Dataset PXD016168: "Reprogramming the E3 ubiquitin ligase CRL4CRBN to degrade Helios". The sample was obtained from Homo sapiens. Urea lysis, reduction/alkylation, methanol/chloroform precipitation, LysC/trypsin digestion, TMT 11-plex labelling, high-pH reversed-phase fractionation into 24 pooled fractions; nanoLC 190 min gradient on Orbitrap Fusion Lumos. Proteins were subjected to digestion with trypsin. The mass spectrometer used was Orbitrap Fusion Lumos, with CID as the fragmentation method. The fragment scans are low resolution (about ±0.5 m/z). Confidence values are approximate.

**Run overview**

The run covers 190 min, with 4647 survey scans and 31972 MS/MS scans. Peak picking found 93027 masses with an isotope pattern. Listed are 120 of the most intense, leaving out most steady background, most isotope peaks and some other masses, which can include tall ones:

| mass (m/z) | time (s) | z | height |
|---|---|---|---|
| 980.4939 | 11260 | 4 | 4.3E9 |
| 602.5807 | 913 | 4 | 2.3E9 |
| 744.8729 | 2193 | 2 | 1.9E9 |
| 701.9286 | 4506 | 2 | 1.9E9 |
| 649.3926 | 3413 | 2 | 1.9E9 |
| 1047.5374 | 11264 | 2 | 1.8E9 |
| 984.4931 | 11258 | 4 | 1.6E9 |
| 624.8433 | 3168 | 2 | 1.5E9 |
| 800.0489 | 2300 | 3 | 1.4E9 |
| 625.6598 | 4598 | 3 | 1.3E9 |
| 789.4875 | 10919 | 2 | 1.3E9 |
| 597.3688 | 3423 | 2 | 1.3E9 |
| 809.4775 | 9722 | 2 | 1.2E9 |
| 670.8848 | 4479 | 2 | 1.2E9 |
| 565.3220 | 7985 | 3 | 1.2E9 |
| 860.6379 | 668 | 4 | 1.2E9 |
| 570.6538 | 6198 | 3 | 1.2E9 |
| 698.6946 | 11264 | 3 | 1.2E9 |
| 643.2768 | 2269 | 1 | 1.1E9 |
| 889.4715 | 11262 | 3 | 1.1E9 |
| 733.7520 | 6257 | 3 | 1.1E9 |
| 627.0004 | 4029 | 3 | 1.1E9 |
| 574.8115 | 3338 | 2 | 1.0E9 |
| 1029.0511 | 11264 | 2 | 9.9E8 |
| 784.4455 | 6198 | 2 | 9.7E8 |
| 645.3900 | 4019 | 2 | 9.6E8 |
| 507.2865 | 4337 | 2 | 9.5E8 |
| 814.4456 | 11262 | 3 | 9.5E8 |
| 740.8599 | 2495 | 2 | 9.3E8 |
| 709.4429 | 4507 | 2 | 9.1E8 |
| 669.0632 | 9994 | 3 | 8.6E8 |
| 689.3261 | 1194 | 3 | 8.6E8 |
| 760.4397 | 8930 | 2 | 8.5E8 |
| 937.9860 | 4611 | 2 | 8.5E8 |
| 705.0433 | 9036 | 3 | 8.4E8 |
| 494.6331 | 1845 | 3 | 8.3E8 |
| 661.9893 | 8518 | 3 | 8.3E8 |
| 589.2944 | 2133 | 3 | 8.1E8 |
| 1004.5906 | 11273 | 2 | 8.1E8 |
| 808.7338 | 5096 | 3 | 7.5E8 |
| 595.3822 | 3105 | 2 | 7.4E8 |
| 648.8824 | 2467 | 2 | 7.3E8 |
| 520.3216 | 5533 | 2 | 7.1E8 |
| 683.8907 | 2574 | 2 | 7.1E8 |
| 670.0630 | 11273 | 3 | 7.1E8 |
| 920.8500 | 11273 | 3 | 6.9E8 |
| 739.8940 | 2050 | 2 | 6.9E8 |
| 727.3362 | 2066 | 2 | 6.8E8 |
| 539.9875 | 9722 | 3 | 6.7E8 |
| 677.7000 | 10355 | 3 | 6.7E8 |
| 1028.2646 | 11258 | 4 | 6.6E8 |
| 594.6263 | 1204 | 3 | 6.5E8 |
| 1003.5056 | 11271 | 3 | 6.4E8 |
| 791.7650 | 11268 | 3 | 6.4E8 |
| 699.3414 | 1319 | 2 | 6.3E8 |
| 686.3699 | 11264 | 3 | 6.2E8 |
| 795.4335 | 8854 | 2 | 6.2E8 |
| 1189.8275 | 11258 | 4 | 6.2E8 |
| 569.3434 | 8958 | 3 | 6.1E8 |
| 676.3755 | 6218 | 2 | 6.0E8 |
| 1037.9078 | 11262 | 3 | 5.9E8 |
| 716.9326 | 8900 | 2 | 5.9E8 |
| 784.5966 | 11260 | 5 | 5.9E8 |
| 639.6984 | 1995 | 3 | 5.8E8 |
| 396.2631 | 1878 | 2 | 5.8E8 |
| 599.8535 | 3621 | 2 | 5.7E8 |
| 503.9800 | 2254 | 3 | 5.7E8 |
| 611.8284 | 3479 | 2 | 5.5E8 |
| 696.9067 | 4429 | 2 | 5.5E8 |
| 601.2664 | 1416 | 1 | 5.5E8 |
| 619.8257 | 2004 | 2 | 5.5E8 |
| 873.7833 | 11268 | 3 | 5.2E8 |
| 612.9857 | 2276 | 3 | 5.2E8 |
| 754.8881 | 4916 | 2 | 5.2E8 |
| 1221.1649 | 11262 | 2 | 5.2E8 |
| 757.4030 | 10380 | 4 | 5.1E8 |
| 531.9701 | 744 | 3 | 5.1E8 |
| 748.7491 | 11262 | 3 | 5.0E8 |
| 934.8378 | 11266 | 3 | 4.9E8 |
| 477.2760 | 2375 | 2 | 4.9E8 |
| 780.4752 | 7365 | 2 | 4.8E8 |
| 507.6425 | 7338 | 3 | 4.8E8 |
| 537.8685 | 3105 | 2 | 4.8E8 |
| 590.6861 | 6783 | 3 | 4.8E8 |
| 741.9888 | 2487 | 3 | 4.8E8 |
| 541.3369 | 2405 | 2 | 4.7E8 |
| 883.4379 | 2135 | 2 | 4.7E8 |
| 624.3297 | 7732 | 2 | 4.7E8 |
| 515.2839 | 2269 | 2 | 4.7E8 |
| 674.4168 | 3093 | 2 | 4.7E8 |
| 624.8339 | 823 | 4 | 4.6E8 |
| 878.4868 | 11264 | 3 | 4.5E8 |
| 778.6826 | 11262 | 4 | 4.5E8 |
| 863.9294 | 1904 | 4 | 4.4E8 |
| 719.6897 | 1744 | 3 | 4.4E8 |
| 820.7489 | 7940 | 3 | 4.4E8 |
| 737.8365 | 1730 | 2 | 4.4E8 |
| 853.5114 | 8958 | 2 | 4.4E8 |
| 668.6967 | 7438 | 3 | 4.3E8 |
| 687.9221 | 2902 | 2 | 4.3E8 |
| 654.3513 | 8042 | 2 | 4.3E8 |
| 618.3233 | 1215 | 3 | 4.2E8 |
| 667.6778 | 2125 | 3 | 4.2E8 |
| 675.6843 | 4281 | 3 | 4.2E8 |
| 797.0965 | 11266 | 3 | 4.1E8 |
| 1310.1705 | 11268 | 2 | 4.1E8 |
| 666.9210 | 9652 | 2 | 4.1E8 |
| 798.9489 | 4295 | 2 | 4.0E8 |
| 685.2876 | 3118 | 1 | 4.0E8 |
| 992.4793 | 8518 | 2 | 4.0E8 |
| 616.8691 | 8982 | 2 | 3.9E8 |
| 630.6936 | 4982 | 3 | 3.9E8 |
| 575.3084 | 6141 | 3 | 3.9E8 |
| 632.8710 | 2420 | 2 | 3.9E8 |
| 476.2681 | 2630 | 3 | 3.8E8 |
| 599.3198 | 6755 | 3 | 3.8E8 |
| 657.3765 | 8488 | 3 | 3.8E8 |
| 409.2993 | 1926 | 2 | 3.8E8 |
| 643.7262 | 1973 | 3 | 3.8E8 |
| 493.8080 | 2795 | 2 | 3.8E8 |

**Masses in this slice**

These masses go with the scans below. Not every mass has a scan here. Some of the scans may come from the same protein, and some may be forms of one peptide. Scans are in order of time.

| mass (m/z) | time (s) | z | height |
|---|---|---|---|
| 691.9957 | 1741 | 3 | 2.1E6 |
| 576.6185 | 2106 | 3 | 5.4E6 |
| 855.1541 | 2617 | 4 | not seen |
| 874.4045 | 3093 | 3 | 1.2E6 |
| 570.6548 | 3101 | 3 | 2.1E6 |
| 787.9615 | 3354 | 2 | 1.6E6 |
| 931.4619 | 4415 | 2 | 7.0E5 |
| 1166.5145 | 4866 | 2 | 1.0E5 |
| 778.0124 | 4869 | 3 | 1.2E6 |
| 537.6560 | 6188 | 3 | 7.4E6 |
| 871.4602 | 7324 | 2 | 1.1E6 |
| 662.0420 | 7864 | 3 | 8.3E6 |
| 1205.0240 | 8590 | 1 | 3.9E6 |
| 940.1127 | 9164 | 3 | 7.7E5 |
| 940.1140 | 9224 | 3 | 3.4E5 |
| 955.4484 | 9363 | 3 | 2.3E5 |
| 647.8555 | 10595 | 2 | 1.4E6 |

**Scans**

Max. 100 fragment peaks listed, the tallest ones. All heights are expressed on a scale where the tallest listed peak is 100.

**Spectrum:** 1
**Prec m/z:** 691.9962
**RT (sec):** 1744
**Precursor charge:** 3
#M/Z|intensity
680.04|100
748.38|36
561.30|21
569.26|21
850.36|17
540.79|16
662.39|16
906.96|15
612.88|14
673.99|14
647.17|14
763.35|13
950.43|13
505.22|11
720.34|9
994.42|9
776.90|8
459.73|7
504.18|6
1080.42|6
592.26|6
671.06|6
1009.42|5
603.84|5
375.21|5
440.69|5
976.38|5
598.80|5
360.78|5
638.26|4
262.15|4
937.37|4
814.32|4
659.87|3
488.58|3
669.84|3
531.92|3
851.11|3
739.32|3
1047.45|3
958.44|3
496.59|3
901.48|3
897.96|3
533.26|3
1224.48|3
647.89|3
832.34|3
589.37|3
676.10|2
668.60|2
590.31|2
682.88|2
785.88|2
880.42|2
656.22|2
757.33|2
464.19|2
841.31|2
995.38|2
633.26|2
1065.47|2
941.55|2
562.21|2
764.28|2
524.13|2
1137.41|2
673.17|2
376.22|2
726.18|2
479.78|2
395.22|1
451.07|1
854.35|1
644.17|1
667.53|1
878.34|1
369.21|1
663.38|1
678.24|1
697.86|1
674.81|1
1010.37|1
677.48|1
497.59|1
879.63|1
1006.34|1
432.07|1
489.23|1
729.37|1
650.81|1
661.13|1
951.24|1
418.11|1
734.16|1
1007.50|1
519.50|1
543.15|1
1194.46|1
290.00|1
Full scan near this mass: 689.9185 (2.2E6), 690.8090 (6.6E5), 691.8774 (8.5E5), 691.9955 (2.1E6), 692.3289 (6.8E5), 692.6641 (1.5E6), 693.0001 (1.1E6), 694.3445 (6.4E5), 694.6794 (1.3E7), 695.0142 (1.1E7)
Interpretation: [+229.1629]-SFQQC[+57.0215]EAGSSTTGELSR
Confidence in the match: near certain, 99%
Explained peaks:
| m/z | ion |
|---|---|
| 262.15 | y2 |
| 375.21 | y3 |
| 376.22 | y3 M+1 |
| 464.19 | b2 |
| 504.18 | y4 |
| 505.22 | b6++ |
| 533.26 | y11++ |
| 540.79 | b7++ |
| 561.30 | y5 |
| 562.21 | y5 M+1 |
| 569.26 | b8++ |
| 592.26 | b3 |
| 612.88 | b9++ |
| 647.17 | b10-H2O++ |
| 656.22 | b10++ |
| 662.39 | y6 |
| 663.38 | y6 M+1 |
| 720.34 | b4 |
| 748.38 | b12-H2O++ |
| 757.33 | b12++ |
| 763.35 | y7 |
| 764.28 | y7 M+1 |
| 776.90 | b13-H2O++ |
| 785.88 | b13++ |
| 832.34 | y8-H2O |
| 850.36 | y8 |
| 880.42 | b5 |
| 897.96 | b15-H2O++ |
| 906.96 | b15++ |
| 937.37 | y9 |
| 950.43 | b16++ |
| 994.42 | y10 |
| 995.38 | y10 M+1 |
| 1009.42 | b6 |
| 1010.37 | b6 M+1 |
| 1047.45 | y11-H2O |
| 1080.42 | b7 |
| 1224.48 | b9 |

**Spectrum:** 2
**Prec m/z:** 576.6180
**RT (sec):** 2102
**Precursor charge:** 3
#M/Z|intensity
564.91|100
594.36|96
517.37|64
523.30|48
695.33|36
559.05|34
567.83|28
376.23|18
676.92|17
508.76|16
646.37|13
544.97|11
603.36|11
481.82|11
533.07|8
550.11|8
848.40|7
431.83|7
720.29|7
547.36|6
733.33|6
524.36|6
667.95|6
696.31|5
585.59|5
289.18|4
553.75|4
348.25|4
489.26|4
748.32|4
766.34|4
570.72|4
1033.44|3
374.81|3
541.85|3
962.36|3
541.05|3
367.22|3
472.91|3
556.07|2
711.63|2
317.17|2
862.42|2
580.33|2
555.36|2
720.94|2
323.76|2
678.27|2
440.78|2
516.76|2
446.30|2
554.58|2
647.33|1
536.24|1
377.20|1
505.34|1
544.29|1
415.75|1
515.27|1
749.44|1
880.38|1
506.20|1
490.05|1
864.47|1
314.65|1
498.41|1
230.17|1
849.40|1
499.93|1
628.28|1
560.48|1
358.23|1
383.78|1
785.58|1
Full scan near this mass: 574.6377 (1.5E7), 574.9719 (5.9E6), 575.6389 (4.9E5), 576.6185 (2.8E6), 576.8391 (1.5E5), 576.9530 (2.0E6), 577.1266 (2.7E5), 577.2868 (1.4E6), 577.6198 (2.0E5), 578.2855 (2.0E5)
Interpretation: [+229.1629]-SESLSDNATAFSNR
Confidence in the match: near certain, 99%
Explained peaks:
| m/z | ion |
|---|---|
| 317.17 | b1 |
| 348.25 | y6++ |
| 374.81 | y7-H2O++ |
| 376.23 | y3 |
| 377.20 | y3 M+1 |
| 431.83 | y8-H2O++ |
| 472.91 | b7-H2O++ |
| 481.82 | b7++ |
| 489.26 | y9-H2O++ |
| 517.37 | b8++ |
| 523.30 | y4 |
| 524.36 | y4 M+1 |
| 541.85 | y10++ |
| 559.05 | b9-H2O++ |
| 567.83 | b9++ |
| 594.36 | y5 |
| 603.36 | b10++ |
| 646.37 | b4 |
| 647.33 | b4 M+1 |
| 667.95 | b11-H2O++ |
| 676.92 | b11++ |
| 695.33 | y6 |
| 696.31 | y6 M+1 |
| 720.29 | b12++ |
| 733.33 | b5 |
| 766.34 | y7 |
| 848.40 | b6 |
| 849.40 | b6 M+1 |
| 962.36 | b7 |
| 1033.44 | b8 |

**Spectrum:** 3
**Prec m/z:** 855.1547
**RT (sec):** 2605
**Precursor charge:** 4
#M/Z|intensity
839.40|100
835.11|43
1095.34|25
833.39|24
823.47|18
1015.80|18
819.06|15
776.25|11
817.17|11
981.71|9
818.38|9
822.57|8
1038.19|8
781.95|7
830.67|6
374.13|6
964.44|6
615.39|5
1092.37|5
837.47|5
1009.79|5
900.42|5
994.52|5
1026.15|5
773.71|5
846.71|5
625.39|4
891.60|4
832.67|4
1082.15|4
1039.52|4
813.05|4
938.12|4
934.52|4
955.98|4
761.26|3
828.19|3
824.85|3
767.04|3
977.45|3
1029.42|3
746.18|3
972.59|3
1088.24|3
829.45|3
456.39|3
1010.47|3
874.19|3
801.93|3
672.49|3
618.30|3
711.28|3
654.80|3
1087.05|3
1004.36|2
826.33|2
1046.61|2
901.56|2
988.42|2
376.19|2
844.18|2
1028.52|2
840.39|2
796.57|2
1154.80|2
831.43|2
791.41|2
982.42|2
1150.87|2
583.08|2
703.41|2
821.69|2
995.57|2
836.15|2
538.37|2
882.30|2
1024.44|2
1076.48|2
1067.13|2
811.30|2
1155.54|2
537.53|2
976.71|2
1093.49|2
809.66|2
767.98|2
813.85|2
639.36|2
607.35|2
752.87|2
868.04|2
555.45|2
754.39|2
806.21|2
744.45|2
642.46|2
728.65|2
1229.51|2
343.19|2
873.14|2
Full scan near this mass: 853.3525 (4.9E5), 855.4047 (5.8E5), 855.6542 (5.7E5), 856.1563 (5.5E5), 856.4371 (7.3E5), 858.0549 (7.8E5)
Interpretation: [+229.1629]-LLVSMC[+57.0215]QGNRDENQSINHQM[+15.9949]AQEDAQR
Confidence in the match: near certain, 99%
Explained peaks:
| m/z | ion |
|---|---|
| 374.13 | y3 |
| 456.39 | b2 |
| 618.30 | y5 |
| 746.18 | y6 |
| 776.25 | b18+++ |
| 817.17 | y7 or b12++ |
| 819.06 | b19+++ |
| 823.47 | y21-NH3+++ or y21-H2O+++ |
| 964.44 | y8 |
| 981.71 | b15++ |
| 1015.80 | y17++ or b24+++ |
| 1092.37 | y9 |
| 1093.49 | y9 M+1 |
| 1095.34 | b17++ |

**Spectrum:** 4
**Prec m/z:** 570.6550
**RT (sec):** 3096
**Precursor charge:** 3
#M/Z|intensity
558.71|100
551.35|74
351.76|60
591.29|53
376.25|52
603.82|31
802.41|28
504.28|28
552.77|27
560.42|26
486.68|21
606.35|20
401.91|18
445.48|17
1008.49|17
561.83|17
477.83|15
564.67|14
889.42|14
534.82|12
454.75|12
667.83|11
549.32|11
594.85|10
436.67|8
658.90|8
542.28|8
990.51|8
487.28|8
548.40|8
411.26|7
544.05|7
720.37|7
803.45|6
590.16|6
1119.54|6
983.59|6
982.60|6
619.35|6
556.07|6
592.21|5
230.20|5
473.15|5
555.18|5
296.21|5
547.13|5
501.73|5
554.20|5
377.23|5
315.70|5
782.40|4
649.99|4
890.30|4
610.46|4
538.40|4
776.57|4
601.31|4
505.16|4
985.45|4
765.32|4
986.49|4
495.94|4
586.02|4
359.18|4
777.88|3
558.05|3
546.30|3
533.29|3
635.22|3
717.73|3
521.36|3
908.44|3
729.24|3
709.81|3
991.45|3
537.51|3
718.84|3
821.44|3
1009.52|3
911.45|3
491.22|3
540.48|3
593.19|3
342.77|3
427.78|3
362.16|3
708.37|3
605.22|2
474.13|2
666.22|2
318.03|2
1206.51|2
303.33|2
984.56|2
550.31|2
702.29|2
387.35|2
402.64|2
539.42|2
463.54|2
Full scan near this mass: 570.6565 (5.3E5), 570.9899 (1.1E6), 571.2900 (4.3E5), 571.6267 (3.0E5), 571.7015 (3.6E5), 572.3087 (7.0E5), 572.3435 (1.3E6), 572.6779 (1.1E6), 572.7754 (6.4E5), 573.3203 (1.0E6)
Interpretation: [+229.1629]-TQFPVSTESQK[+229.1629]
Confidence in the match: near certain, 99%
Explained peaks:
| m/z | ion |
|---|---|
| 359.18 | y1-NH3 |
| 376.25 | y1 |
| 377.23 | y1 M+1 |
| 401.91 | b5++ |
| 411.26 | y5++ |
| 436.67 | b6-H2O++ or b6-NH3++ |
| 445.48 | b6++ |
| 454.75 | y6++ |
| 486.68 | b7-H2O++ |
| 504.28 | y2 |
| 505.16 | y2 M+1 |
| 551.35 | b8-H2O++ |
| 552.77 | y8++ |
| 560.42 | b8++ |
| 564.67 | precursor-H2O+++ |
| 591.29 | y3 |
| 592.21 | y3 M+1 |
| 594.85 | b9-H2O++ |
| 603.82 | b9++ |
| 606.35 | b3 |
| 658.90 | b10-H2O++ |
| 667.83 | b10++ |
| 720.37 | y4 |
| 802.41 | b5 |
| 821.44 | y5 |
| 889.42 | b6 |
| 890.30 | b6 M+1 |
| 908.44 | y6 |
| 990.51 | b7 |
| 991.45 | b7 M+1 |
| 1119.54 | b8 |
| 1206.51 | b9 |

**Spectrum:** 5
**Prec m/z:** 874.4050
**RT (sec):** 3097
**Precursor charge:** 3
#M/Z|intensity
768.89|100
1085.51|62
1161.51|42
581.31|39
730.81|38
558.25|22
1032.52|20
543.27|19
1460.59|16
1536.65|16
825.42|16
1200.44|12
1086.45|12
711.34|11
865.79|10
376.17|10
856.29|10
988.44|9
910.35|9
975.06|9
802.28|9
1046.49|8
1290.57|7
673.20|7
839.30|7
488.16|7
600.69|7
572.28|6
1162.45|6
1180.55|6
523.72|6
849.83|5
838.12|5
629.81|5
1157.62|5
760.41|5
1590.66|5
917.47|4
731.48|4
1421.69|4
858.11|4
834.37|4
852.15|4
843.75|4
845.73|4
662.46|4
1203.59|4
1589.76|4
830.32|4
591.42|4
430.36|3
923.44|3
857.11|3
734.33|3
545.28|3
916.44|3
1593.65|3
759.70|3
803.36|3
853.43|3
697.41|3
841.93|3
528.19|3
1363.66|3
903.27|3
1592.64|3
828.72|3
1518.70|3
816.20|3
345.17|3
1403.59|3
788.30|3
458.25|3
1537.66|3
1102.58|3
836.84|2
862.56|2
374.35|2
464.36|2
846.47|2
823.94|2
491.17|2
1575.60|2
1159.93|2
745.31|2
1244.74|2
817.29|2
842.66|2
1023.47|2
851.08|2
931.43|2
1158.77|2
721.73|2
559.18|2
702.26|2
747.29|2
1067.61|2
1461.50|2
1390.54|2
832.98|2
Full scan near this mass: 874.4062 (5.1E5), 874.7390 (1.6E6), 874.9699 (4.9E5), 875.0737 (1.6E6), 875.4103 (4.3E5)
Interpretation: [+229.1629]-PHGPELDADPYDPGEEDPAQSR
Confidence in the match: near certain, 99%
Explained peaks:
| m/z | ion |
|---|---|
| 464.36 | b2 |
| 488.16 | b7++ |
| 523.72 | b8++ |
| 543.27 | y10++ |
| 558.25 | y5 |
| 559.18 | y5 M+1 |
| 581.31 | b9++ |
| 600.69 | y11++ |
| 711.34 | b11++ |
| 730.81 | y13++ |
| 747.29 | b5 |
| 768.89 | b12++ |
| 788.30 | y14++ |
| 802.28 | y7 |
| 803.36 | y7 M+1 |
| 823.94 | y15++ |
| 910.35 | b15++ |
| 931.43 | y8 |
| 975.06 | b16++ |
| 988.44 | y9 |
| 1032.52 | b17++ |
| 1046.49 | b8 |
| 1085.51 | y10 |
| 1086.45 | y10 M+1 |
| 1161.51 | b9 |
| 1162.45 | b9 M+1 |
| 1180.55 | b20++ |
| 1200.44 | y11 |
| 1363.66 | y12 |
| 1403.59 | b11-H2O |
| 1421.69 | b11 |
| 1460.59 | y13 |
| 1461.50 | y13 M+1 |
| 1536.65 | b12 |
| 1537.66 | b12 M+1 |
| 1575.60 | y14 |

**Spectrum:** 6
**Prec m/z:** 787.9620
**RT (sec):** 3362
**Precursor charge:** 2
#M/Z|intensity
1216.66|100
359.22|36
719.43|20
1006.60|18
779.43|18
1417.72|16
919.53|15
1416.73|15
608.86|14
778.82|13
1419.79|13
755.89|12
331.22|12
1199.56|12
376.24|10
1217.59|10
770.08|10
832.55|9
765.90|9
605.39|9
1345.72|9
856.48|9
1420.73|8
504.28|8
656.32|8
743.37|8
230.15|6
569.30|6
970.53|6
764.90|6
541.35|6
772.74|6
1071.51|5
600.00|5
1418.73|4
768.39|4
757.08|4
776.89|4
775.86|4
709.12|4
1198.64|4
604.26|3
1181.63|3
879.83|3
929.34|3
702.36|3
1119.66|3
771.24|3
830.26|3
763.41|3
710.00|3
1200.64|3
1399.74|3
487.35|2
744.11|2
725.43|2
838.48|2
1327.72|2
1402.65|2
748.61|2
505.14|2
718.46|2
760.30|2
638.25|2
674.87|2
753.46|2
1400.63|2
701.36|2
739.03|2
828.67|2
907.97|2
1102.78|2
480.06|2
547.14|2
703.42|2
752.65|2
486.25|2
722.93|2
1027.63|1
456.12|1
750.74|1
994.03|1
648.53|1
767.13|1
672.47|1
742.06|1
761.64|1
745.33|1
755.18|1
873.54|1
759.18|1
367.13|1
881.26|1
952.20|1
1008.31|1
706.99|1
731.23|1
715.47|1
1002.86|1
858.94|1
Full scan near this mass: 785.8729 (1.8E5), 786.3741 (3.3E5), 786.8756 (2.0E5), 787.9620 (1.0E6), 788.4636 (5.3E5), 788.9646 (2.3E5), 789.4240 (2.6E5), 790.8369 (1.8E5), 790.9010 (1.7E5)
Interpretation: [+229.1629]-EPLSSINTQK[+229.1629]
Confidence in the match: near certain, 99%
Explained peaks:
| m/z | ion |
|---|---|
| 331.22 | a1 |
| 359.22 | b1 |
| 376.24 | y1 |
| 487.35 | y2-NH3 |
| 504.28 | y2 |
| 505.14 | y2 M+1 |
| 541.35 | a3 |
| 569.30 | b3 |
| 605.39 | y3 |
| 608.86 | y9++ |
| 656.32 | b4 |
| 702.36 | y4-NH3 |
| 703.42 | y4-NH3 M+1 |
| 719.43 | y4 |
| 725.43 | b5-H2O |
| 743.37 | b5 |
| 778.82 | precursor-H2O++ |
| 832.55 | y5 |
| 838.48 | b6-H2O |
| 856.48 | b6 |
| 919.53 | y6 |
| 970.53 | b7 |
| 1006.60 | y7 |
| 1071.51 | b8 |
| 1119.66 | y8 |
| 1181.63 | b9-H2O |
| 1198.64 | y9-H2O |
| 1199.56 | b9 |
| 1200.64 | b9 M+1 |
| 1216.66 | y9 |
| 1217.59 | y9 M+1 |

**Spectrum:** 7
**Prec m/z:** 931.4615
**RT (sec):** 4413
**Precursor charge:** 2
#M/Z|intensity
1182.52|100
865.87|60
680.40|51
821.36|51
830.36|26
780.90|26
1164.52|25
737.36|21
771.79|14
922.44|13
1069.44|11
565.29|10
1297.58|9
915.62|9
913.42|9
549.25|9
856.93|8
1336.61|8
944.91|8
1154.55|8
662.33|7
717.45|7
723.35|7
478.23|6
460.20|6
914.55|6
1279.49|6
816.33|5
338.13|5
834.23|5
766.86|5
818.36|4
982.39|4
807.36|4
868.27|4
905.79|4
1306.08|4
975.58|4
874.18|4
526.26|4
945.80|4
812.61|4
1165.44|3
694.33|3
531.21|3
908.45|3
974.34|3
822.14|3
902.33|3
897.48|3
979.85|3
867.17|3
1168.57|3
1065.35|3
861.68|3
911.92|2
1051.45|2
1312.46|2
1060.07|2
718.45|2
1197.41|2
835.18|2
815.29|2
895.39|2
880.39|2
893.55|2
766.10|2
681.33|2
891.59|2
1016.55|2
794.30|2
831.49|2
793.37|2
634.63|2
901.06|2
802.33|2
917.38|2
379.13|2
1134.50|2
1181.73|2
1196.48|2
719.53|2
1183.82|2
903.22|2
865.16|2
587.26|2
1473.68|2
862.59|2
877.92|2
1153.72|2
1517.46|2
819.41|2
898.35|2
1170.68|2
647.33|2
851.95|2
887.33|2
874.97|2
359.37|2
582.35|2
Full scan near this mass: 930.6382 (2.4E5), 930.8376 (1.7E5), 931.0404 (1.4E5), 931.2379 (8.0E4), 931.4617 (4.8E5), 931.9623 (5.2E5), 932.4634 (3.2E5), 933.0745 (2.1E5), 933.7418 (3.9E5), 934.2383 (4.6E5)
Interpretation: [+229.1629]-YGDESSNSLPGHSVAL
Confidence in the match: near certain, 99%
Explained peaks:
| m/z | ion |
|---|---|
| 526.26 | y5 |
| 565.29 | b3 |
| 662.33 | y7-H2O |
| 680.40 | y7 |
| 681.33 | y7 M+1 |
| 694.33 | b4 |
| 737.36 | b12++ |
| 771.79 | b13-H2O++ |
| 780.90 | b13++ |
| 793.37 | y8 |
| 821.36 | b14-H2O++ |
| 830.36 | b14++ |
| 856.93 | b15-H2O++ |
| 865.87 | b15++ |
| 868.27 | b6 |
| 880.39 | y9 |
| 922.44 | precursor-H2O++ |
| 982.39 | b7 |
| 1051.45 | b8-H2O |
| 1069.44 | b8 |
| 1154.55 | a9 |
| 1164.52 | b9-H2O |
| 1168.57 | y12 |
| 1182.52 | b9 |
| 1279.49 | b10 |
| 1297.58 | y13 |
| 1336.61 | b11 |
| 1473.68 | b12 |

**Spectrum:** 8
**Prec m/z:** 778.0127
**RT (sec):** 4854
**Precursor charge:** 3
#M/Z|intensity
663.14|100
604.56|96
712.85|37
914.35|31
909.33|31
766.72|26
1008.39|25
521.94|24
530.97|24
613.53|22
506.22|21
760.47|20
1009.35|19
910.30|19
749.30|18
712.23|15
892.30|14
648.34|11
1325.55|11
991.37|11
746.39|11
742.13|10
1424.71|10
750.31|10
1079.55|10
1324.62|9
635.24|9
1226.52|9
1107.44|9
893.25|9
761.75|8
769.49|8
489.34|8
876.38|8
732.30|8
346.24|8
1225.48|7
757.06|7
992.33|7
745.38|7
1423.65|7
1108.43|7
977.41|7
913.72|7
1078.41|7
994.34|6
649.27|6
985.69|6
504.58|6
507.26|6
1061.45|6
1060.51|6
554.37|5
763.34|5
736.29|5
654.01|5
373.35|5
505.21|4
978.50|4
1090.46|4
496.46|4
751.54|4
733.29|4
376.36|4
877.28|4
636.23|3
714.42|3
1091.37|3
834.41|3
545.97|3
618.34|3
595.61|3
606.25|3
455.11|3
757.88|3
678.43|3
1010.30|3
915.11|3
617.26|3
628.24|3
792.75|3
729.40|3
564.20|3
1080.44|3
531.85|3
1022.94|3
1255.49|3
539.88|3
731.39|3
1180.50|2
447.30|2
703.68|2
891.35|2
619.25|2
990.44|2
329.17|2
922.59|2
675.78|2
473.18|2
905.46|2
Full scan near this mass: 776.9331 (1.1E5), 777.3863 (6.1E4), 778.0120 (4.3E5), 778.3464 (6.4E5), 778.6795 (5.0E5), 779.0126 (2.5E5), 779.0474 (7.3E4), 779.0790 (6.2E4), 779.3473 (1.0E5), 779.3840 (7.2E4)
Interpretation: [+229.1629]-SSDEPMTTFVVC[+57.0215]NEC[+57.0215]GNR
Confidence in the match: very likely, 95%
Explained peaks:
| m/z | ion |
|---|---|
| 329.17 | y3-NH3 |
| 346.24 | y3 |
| 489.34 | b7++ |
| 506.22 | y4 |
| 507.26 | y4 M+1 |
| 554.37 | y9++ |
| 604.56 | b9-H2O++ |
| 613.53 | b9++ |
| 617.26 | y5-H2O |
| 635.24 | y5 |
| 636.23 | y5 M+1 |
| 648.34 | b4 |
| 649.27 | b4 M+1 |
| 663.14 | b10++ |
| 678.43 | y11++ |
| 712.85 | b11++ |
| 732.30 | y6-NH3 |
| 733.29 | y6-NH3 M+1 |
| 745.38 | b5 |
| 749.30 | y6 |
| 750.31 | y6 M+1 |
| 876.38 | b6 |
| 877.28 | b6 M+1 |
| 891.35 | y7-H2O |
| 892.30 | y7-NH3 |
| 893.25 | y7-NH3 M+1 |
| 909.33 | y7 |
| 910.30 | y7 M+1 |
| 914.35 | b14++ |
| 977.41 | b7 |
| 978.50 | b7 M+1 |
| 991.37 | y8-NH3 |
| 992.33 | y8-NH3 M+1 |
| 1008.39 | y8 |
| 1009.35 | y8 M+1 |
| 1060.51 | b8-H2O |
| 1078.41 | b8 |
| 1079.55 | b17++ |
| 1107.44 | y9 |
| 1108.43 | y9 M+1 |
| 1225.48 | b9 |
| 1324.62 | b10 |
| 1423.65 | b11 |

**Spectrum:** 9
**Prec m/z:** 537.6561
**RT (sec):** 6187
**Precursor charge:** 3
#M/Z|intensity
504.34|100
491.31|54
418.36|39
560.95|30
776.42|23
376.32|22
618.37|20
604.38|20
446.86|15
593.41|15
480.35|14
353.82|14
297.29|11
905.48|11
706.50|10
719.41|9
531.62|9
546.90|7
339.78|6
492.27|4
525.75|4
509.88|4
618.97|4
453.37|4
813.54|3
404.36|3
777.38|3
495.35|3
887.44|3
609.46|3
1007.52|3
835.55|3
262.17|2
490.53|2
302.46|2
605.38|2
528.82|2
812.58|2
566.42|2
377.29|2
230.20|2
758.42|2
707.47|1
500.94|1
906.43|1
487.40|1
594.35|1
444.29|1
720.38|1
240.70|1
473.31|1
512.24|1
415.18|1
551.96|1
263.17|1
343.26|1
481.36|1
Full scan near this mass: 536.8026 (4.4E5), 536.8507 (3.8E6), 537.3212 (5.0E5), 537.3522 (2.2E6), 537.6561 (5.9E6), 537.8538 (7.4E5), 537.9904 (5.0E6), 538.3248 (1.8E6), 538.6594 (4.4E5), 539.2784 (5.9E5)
Interpretation: [+229.1629]-IHLLEGDLDK[+229.1629]
Confidence in the match: near certain, 99%
Explained peaks:
| m/z | ion |
|---|---|
| 297.29 | b3++ |
| 353.82 | b4++ |
| 376.32 | y1 |
| 377.29 | y1 M+1 |
| 418.36 | b5++ |
| 446.86 | b6++ |
| 453.37 | y6++ |
| 480.35 | b2 |
| 481.36 | b2 M+1 |
| 491.31 | y2 |
| 492.27 | y2 M+1 |
| 495.35 | b7-H2O++ |
| 504.34 | b7++ |
| 509.88 | y7++ |
| 531.62 | precursor-H2O+++ |
| 560.95 | b8++ |
| 593.41 | b3 |
| 594.35 | b3 M+1 |
| 604.38 | y3 |
| 605.38 | y3 M+1 |
| 609.46 | b9-H2O++ |
| 618.37 | b9++ |
| 706.50 | b4 |
| 707.47 | b4 M+1 |
| 719.41 | y4 |
| 720.38 | y4 M+1 |
| 776.42 | y5 |
| 777.38 | y5 M+1 |
| 835.55 | b5 |
| 887.44 | y6-H2O |
| 905.48 | y6 |
| 906.43 | y6 M+1 |
| 1007.52 | b7 |

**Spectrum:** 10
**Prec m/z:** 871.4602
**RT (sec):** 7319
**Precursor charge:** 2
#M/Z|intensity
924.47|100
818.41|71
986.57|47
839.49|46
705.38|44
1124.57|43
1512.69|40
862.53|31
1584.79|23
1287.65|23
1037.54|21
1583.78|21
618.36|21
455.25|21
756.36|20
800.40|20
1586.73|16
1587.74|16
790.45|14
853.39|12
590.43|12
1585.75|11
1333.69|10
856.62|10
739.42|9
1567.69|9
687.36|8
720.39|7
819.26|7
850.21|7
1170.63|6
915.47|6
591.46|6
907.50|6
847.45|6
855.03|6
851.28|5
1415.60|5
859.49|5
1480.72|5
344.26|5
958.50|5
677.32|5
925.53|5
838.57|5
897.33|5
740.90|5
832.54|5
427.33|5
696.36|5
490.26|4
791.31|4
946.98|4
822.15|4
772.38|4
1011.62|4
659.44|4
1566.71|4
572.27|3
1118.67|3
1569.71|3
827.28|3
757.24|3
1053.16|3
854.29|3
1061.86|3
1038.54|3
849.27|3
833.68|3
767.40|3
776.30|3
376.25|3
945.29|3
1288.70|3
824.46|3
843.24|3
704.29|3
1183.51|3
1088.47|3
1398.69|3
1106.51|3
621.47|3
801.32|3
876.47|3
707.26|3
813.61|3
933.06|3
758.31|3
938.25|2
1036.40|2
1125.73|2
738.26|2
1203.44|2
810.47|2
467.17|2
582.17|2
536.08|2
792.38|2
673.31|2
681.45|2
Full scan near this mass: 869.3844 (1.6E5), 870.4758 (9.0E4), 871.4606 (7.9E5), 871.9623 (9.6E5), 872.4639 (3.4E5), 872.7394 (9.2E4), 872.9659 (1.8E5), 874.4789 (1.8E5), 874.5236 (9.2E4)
Interpretation: [+229.1629]-PQYSLPAPSYFSR
Confidence in the match: near certain, 99%
Explained peaks:
| m/z | ion |
|---|---|
| 427.33 | a2 |
| 455.25 | b2 |
| 572.27 | y4 |
| 590.43 | a3 |
| 618.36 | b3 |
| 659.44 | y5 |
| 677.32 | a4 |
| 687.36 | b4-H2O |
| 705.38 | b4 |
| 738.26 | y6-H2O |
| 739.42 | y6-NH3 |
| 756.36 | y6 |
| 757.24 | y6 M+1 |
| 790.45 | a5 |
| 800.40 | b5-H2O |
| 801.32 | b5-H2O M+1 |
| 810.47 | y7-NH3 |
| 818.41 | b5 |
| 819.26 | b5 M+1 |
| 862.53 | precursor-H2O++ |
| 907.50 | y8-NH3 |
| 915.47 | b6 |
| 924.47 | y8 |
| 925.53 | y8 M+1 |
| 986.57 | b7 |
| 1037.54 | y9 |
| 1038.54 | y9 M+1 |
| 1106.51 | y10-H2O |
| 1124.57 | y10 |
| 1125.73 | y10 M+1 |
| 1170.63 | b9 |
| 1287.65 | y11 |
| 1288.70 | y11 M+1 |
| 1333.69 | b10 |
| 1398.69 | y12-NH3 |
| 1415.60 | y12 |
| 1480.72 | b11 |
| 1567.69 | b12 |

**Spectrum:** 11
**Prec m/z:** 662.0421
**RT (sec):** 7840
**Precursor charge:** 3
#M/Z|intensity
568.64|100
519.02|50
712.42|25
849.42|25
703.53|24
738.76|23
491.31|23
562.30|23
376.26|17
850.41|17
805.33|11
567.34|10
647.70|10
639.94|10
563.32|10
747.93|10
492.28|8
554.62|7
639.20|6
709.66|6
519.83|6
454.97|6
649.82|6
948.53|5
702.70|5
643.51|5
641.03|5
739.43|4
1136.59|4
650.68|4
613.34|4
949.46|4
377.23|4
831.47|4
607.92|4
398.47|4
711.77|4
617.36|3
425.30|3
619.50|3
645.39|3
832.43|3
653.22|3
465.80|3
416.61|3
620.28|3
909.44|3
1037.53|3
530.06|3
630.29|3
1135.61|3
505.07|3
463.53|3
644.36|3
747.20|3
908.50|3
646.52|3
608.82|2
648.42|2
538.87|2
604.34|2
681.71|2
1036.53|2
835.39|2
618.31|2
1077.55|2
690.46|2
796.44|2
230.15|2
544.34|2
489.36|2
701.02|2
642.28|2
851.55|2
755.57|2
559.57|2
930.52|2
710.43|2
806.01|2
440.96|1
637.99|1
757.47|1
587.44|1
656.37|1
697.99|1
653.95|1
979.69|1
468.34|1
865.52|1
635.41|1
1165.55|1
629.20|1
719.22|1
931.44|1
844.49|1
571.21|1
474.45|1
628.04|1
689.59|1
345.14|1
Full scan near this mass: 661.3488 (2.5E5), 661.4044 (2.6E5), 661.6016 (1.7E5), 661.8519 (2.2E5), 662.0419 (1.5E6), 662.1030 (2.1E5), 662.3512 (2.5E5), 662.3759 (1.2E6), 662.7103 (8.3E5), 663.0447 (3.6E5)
Interpretation: [+229.1629]-THVPMLQVWTADK[+229.1629]
Confidence in the match: near certain, 99%
Explained peaks:
| m/z | ion |
|---|---|
| 376.26 | y1 |
| 377.23 | y1 M+1 |
| 425.30 | y5++ |
| 454.97 | b6++ |
| 491.31 | y2 |
| 492.28 | y2 M+1 |
| 519.02 | b7++ |
| 538.87 | y7++ |
| 562.30 | y3 |
| 563.32 | y3 M+1 |
| 567.34 | b3 |
| 568.64 | b8++ |
| 645.39 | y4-H2O |
| 738.76 | b11-H2O++ or b11-NH3++ |
| 805.33 | b12++ |
| 831.47 | y5-H2O |
| 849.42 | y5 |
| 850.41 | y5 M+1 |
| 908.50 | b6 |
| 948.53 | y6 |
| 1135.61 | b8 |

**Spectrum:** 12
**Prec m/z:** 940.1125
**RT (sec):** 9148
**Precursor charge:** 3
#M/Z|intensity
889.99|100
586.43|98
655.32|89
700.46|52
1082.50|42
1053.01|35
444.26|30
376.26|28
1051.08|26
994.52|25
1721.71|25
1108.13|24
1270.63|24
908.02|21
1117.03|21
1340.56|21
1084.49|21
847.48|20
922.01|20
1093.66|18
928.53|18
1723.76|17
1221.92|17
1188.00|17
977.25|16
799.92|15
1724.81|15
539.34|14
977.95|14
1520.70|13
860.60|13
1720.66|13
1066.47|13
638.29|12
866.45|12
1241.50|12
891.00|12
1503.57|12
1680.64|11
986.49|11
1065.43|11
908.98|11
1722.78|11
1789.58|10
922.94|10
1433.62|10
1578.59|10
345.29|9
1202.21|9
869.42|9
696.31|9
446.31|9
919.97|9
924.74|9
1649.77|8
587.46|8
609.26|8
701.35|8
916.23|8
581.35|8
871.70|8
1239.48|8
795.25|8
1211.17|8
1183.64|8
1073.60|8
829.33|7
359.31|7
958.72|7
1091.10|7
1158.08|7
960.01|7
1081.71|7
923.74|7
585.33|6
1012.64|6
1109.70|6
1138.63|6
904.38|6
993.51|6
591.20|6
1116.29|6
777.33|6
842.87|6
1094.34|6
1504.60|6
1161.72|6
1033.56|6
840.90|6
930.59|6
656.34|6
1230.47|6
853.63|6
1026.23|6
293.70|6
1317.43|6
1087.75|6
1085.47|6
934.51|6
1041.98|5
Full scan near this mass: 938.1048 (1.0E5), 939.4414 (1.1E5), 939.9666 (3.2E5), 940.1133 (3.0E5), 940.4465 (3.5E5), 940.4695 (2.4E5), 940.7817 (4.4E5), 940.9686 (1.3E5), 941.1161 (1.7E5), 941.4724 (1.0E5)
Interpretation: [+229.1629]-DVPNPNQDDDD[-18.0106]DEGFSFNPLK[+229.1629]
Confidence in the match: long shot, 15%
Other possibilities: [+229.1629]-DVPNPNQDD[-18.0106]DDDEGFSFNPLK[+229.1629] (long shot, 15%); [+229.1629]-DVPNPNQDDD[-18.0106]DDEGFSFNPLK[+229.1629] (long shot, 15%); [+229.1629]-DVPNPNQDDDDD[-18.0106]EGFSFNPLK[+229.1629] (long shot, 15%); other (toss-up, 40%)
Explained peaks for the first candidate:
| m/z | ion |
|---|---|
| 293.70 | y3++ |
| 345.29 | b1 |
| 359.31 | y1-NH3 |
| 376.26 | y1 |
| 444.26 | b2 |
| 586.43 | y3 |
| 587.46 | y3 M+1 |
| 638.29 | b4-NH3 |
| 655.32 | b4 |
| 656.34 | b4 M+1 |
| 700.46 | y4 |
| 701.35 | y4 M+1 |
| 840.90 | b13++ |
| 847.48 | y5 |
| 866.45 | b6 |
| 869.42 | b14++ |
| 934.51 | y6 |
| 977.25 | y15++ or b16-H2O++ |
| 986.49 | b16++ |
| 994.52 | b7 |
| 1051.08 | b17-H2O++ |
| 1073.60 | y17-H2O++ |
| 1081.71 | y7 |
| 1082.50 | y17++ |
| 1108.13 | b18-H2O++ |
| 1117.03 | b18++ |
| 1138.63 | y8 |
| 1188.00 | y19++ |
| 1221.92 | b20++ |
| 1680.64 | b13 |
| 1720.66 | b14-NH3 |

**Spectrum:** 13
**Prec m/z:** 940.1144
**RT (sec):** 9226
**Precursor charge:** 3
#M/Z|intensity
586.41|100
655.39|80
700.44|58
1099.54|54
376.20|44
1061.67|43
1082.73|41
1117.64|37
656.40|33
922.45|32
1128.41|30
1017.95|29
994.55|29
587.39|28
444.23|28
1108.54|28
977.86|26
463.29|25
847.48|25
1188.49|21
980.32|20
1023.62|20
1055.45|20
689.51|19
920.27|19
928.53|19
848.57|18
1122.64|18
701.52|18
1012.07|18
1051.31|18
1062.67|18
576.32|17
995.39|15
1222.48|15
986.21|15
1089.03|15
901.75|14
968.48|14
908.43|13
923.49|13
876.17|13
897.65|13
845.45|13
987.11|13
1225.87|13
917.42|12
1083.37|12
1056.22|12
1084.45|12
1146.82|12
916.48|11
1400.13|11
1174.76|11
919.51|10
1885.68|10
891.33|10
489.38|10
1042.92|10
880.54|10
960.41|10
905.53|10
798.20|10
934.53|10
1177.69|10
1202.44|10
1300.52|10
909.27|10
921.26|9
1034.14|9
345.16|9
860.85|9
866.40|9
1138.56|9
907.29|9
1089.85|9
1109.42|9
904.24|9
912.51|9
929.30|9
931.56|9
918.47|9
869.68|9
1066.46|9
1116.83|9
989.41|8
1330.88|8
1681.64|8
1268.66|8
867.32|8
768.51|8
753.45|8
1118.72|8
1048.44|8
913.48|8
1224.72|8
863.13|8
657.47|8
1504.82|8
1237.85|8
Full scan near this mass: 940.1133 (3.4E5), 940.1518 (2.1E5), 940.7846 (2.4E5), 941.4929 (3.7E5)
Interpretation: [+229.1629]-DVPNPNQDDDD[-18.0106]DEGFSFNPLK[+229.1629]
Confidence in the match: long shot, 25%
Other possibilities: [+229.1629]-DVPNPNQDDD[-18.0106]DDEGFSFNPLK[+229.1629] (long shot, 25%); [+229.1629]-DVPNPNQDDDDD[-18.0106]EGFSFNPLK[+229.1629] (long shot, 20%); [+229.1629]-DVPNPNQDDDDDE[-18.0106]GFSFNPLK[+229.1629] (long shot, 10%); other (long shot, 20%)
Explained peaks for the first candidate:
| m/z | ion |
|---|---|
| 345.16 | b1 |
| 376.20 | y1 |
| 444.23 | b2 |
| 489.38 | y2 |
| 586.41 | y3 |
| 587.39 | y3 M+1 |
| 655.39 | b4 |
| 656.40 | b4 M+1 |
| 700.44 | y4 |
| 701.52 | y4 M+1 |
| 798.20 | y12++ |
| 847.48 | y5 |
| 866.40 | b6 |
| 869.68 | b14++ |
| 916.48 | y6-H2O |
| 934.53 | y6 |
| 994.55 | b7 |
| 995.39 | b7 M+1 |
| 1034.14 | y16++ |
| 1082.73 | y17++ |
| 1138.56 | y8 |
| 1188.49 | y19++ |
| 1222.48 | b20++ |
| 1237.85 | y20++ |

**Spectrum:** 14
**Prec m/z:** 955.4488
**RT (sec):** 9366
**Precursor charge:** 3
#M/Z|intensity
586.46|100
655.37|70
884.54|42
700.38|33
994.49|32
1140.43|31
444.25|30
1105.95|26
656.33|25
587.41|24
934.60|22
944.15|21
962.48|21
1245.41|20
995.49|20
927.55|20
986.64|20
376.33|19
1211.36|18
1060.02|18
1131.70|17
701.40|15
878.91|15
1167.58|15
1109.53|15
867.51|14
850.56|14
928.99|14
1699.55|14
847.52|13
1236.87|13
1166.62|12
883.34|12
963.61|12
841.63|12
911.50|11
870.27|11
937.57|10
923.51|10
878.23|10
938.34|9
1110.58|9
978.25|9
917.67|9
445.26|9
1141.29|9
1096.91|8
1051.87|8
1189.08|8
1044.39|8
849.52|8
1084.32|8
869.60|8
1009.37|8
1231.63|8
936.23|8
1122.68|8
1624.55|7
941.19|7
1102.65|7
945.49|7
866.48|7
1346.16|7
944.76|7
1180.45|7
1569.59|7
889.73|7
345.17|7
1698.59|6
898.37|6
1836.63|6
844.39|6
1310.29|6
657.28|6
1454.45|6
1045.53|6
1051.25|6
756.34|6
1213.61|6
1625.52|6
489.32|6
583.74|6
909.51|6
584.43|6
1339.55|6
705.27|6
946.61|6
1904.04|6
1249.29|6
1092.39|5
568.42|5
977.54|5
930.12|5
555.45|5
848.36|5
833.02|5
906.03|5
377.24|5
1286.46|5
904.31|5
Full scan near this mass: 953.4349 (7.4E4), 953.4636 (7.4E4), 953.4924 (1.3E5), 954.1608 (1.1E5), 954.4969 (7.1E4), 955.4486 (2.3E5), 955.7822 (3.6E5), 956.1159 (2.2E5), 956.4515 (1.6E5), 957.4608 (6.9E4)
Interpretation: [+229.1629]-DVPNPNQDDDDDEGFS[+27.9949]FNPLK[+229.1629]
Confidence in the match: very likely, 85%
Other possibilities: other (long shot, 15%)
Explained peaks:
| m/z | ion |
|---|---|
| 345.17 | b1 |
| 376.33 | y1 |
| 377.24 | y1 M+1 |
| 444.25 | b2 |
| 445.26 | b2 M+1 |
| 489.32 | y2 |
| 568.42 | y3-H2O |
| 586.46 | y3 |
| 587.41 | y3 M+1 |
| 655.37 | b4 |
| 656.33 | b4 M+1 |
| 700.38 | y4 |
| 701.40 | y4 M+1 |
| 847.52 | y5 |
| 849.52 | b6-NH3 or b13++ |
| 866.48 | b6 |
| 878.23 | b14++ or y13++ |
| 936.23 | y14++ |
| 945.49 | y6-NH3 |
| 962.48 | y6 |
| 963.61 | y6 M+1 |
| 977.54 | b7-NH3 |
| 994.49 | b7 |
| 995.49 | b7 M+1 |
| 1009.37 | b16++ |
| 1105.95 | y17++ |
| 1109.53 | y7 or b8 |
| 1140.43 | b18++ |
| 1166.62 | y8 |
| 1211.36 | y19++ |
| 1245.41 | b20++ |
| 1339.55 | b10 |
| 1454.45 | b11 |
| 1569.59 | b12 |
| 1698.59 | b13 |

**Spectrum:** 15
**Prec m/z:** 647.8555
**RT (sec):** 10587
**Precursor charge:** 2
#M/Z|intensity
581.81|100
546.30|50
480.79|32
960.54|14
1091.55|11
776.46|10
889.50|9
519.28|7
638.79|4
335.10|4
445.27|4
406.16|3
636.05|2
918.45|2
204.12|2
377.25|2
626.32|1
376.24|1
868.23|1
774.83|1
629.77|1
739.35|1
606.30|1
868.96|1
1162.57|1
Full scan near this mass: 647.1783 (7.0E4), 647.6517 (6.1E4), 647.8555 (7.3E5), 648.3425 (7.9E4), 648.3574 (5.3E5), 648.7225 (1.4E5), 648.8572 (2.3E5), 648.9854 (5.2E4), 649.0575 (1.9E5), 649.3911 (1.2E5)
Interpretation: [+229.1629]-FTGAGILAMAN
Confidence in the match: near certain, 99%
Explained peaks:
| m/z | ion |
|---|---|
| 204.12 | y2 |
| 335.10 | y3 |
| 377.25 | b1 |
| 406.16 | y4 |
| 519.28 | y5 |
| 606.30 | b4 |
| 638.79 | precursor-H2O++ |
| 776.46 | b6 |
| 889.50 | b7 |
| 918.45 | y10 |
| 960.54 | b8 |
| 1091.55 | b9 |
| 1162.57 | b10 |

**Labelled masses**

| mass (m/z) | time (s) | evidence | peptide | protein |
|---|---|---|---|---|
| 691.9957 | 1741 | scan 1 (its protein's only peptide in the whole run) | [+229.1629]-SFQQC[+57.0215]EAGSSTTGELSR | CKAP2L (rests on one peptide) |
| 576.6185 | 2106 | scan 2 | [+229.1629]-SESLSDNATAFSNR | VAMP4 |
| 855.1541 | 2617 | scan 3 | [+229.1629]-LLVSMC[+57.0215]QGNRDENQSINHQM[+15.9949]AQEDAQR | ANXA7 |
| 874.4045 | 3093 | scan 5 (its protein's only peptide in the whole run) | [+229.1629]-PHGPELDADPYDPGEEDPAQSR | NOC4L (rests on one peptide) |
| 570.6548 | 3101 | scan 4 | [+229.1629]-TQFPVSTESQK[+229.1629] | BBS4 |
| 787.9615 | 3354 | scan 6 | [+229.1629]-EPLSSINTQK[+229.1629] | TAF3 |
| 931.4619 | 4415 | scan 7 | [+229.1629]-YGDESSNSLPGHSVAL | NCBP1 |
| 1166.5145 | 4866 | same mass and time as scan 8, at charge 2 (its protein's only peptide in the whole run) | [+229.1629]-SSDEPMTTFVVC[+57.0215]NEC[+57.0215]GNR | TCEA2 (rests on one peptide) |
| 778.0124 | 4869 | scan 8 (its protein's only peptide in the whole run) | [+229.1629]-SSDEPMTTFVVC[+57.0215]NEC[+57.0215]GNR | TCEA2 (rests on one peptide) |
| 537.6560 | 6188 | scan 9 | [+229.1629]-IHLLEGDLDK[+229.1629] | BBS4 |
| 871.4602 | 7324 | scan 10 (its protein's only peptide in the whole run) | [+229.1629]-PQYSLPAPSYFSR | ZBED4 (rests on one peptide) |
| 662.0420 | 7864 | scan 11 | [+229.1629]-THVPMLQVWTADK[+229.1629] | NCBP1 |
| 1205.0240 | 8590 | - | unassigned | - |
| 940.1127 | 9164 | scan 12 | [+229.1629]-DVPNPNQDDDD[-18.0106]DEGFSFNPLK[+229.1629] (only a guess) | NCBP1, if the peptide is right |
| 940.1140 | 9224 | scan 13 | [+229.1629]-DVPNPNQDDDD[-18.0106]DEGFSFNPLK[+229.1629] (only a guess) | NCBP1, if the peptide is right |
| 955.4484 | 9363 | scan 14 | [+229.1629]-DVPNPNQDDDDDEGFS[+27.9949]FNPLK[+229.1629] | NCBP1 |
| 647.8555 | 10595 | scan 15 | [+229.1629]-FTGAGILAMAN | PPIL1 |

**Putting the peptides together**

- Scans 4 and 9: 2 peptides of BBSome complex member BBS4 (BBS4, Q96RK4). These scans cover residues 10-20 and 177-186 of its 519 residues.
- Scans 7, 11 and 14: 3 peptides of Nuclear cap-binding protein subunit 1 (NCBP1, Q09161). These scans cover residues 209-221, 487-502 and 523-543 of its 790 residues. Scans 12 and 13 may belong here too.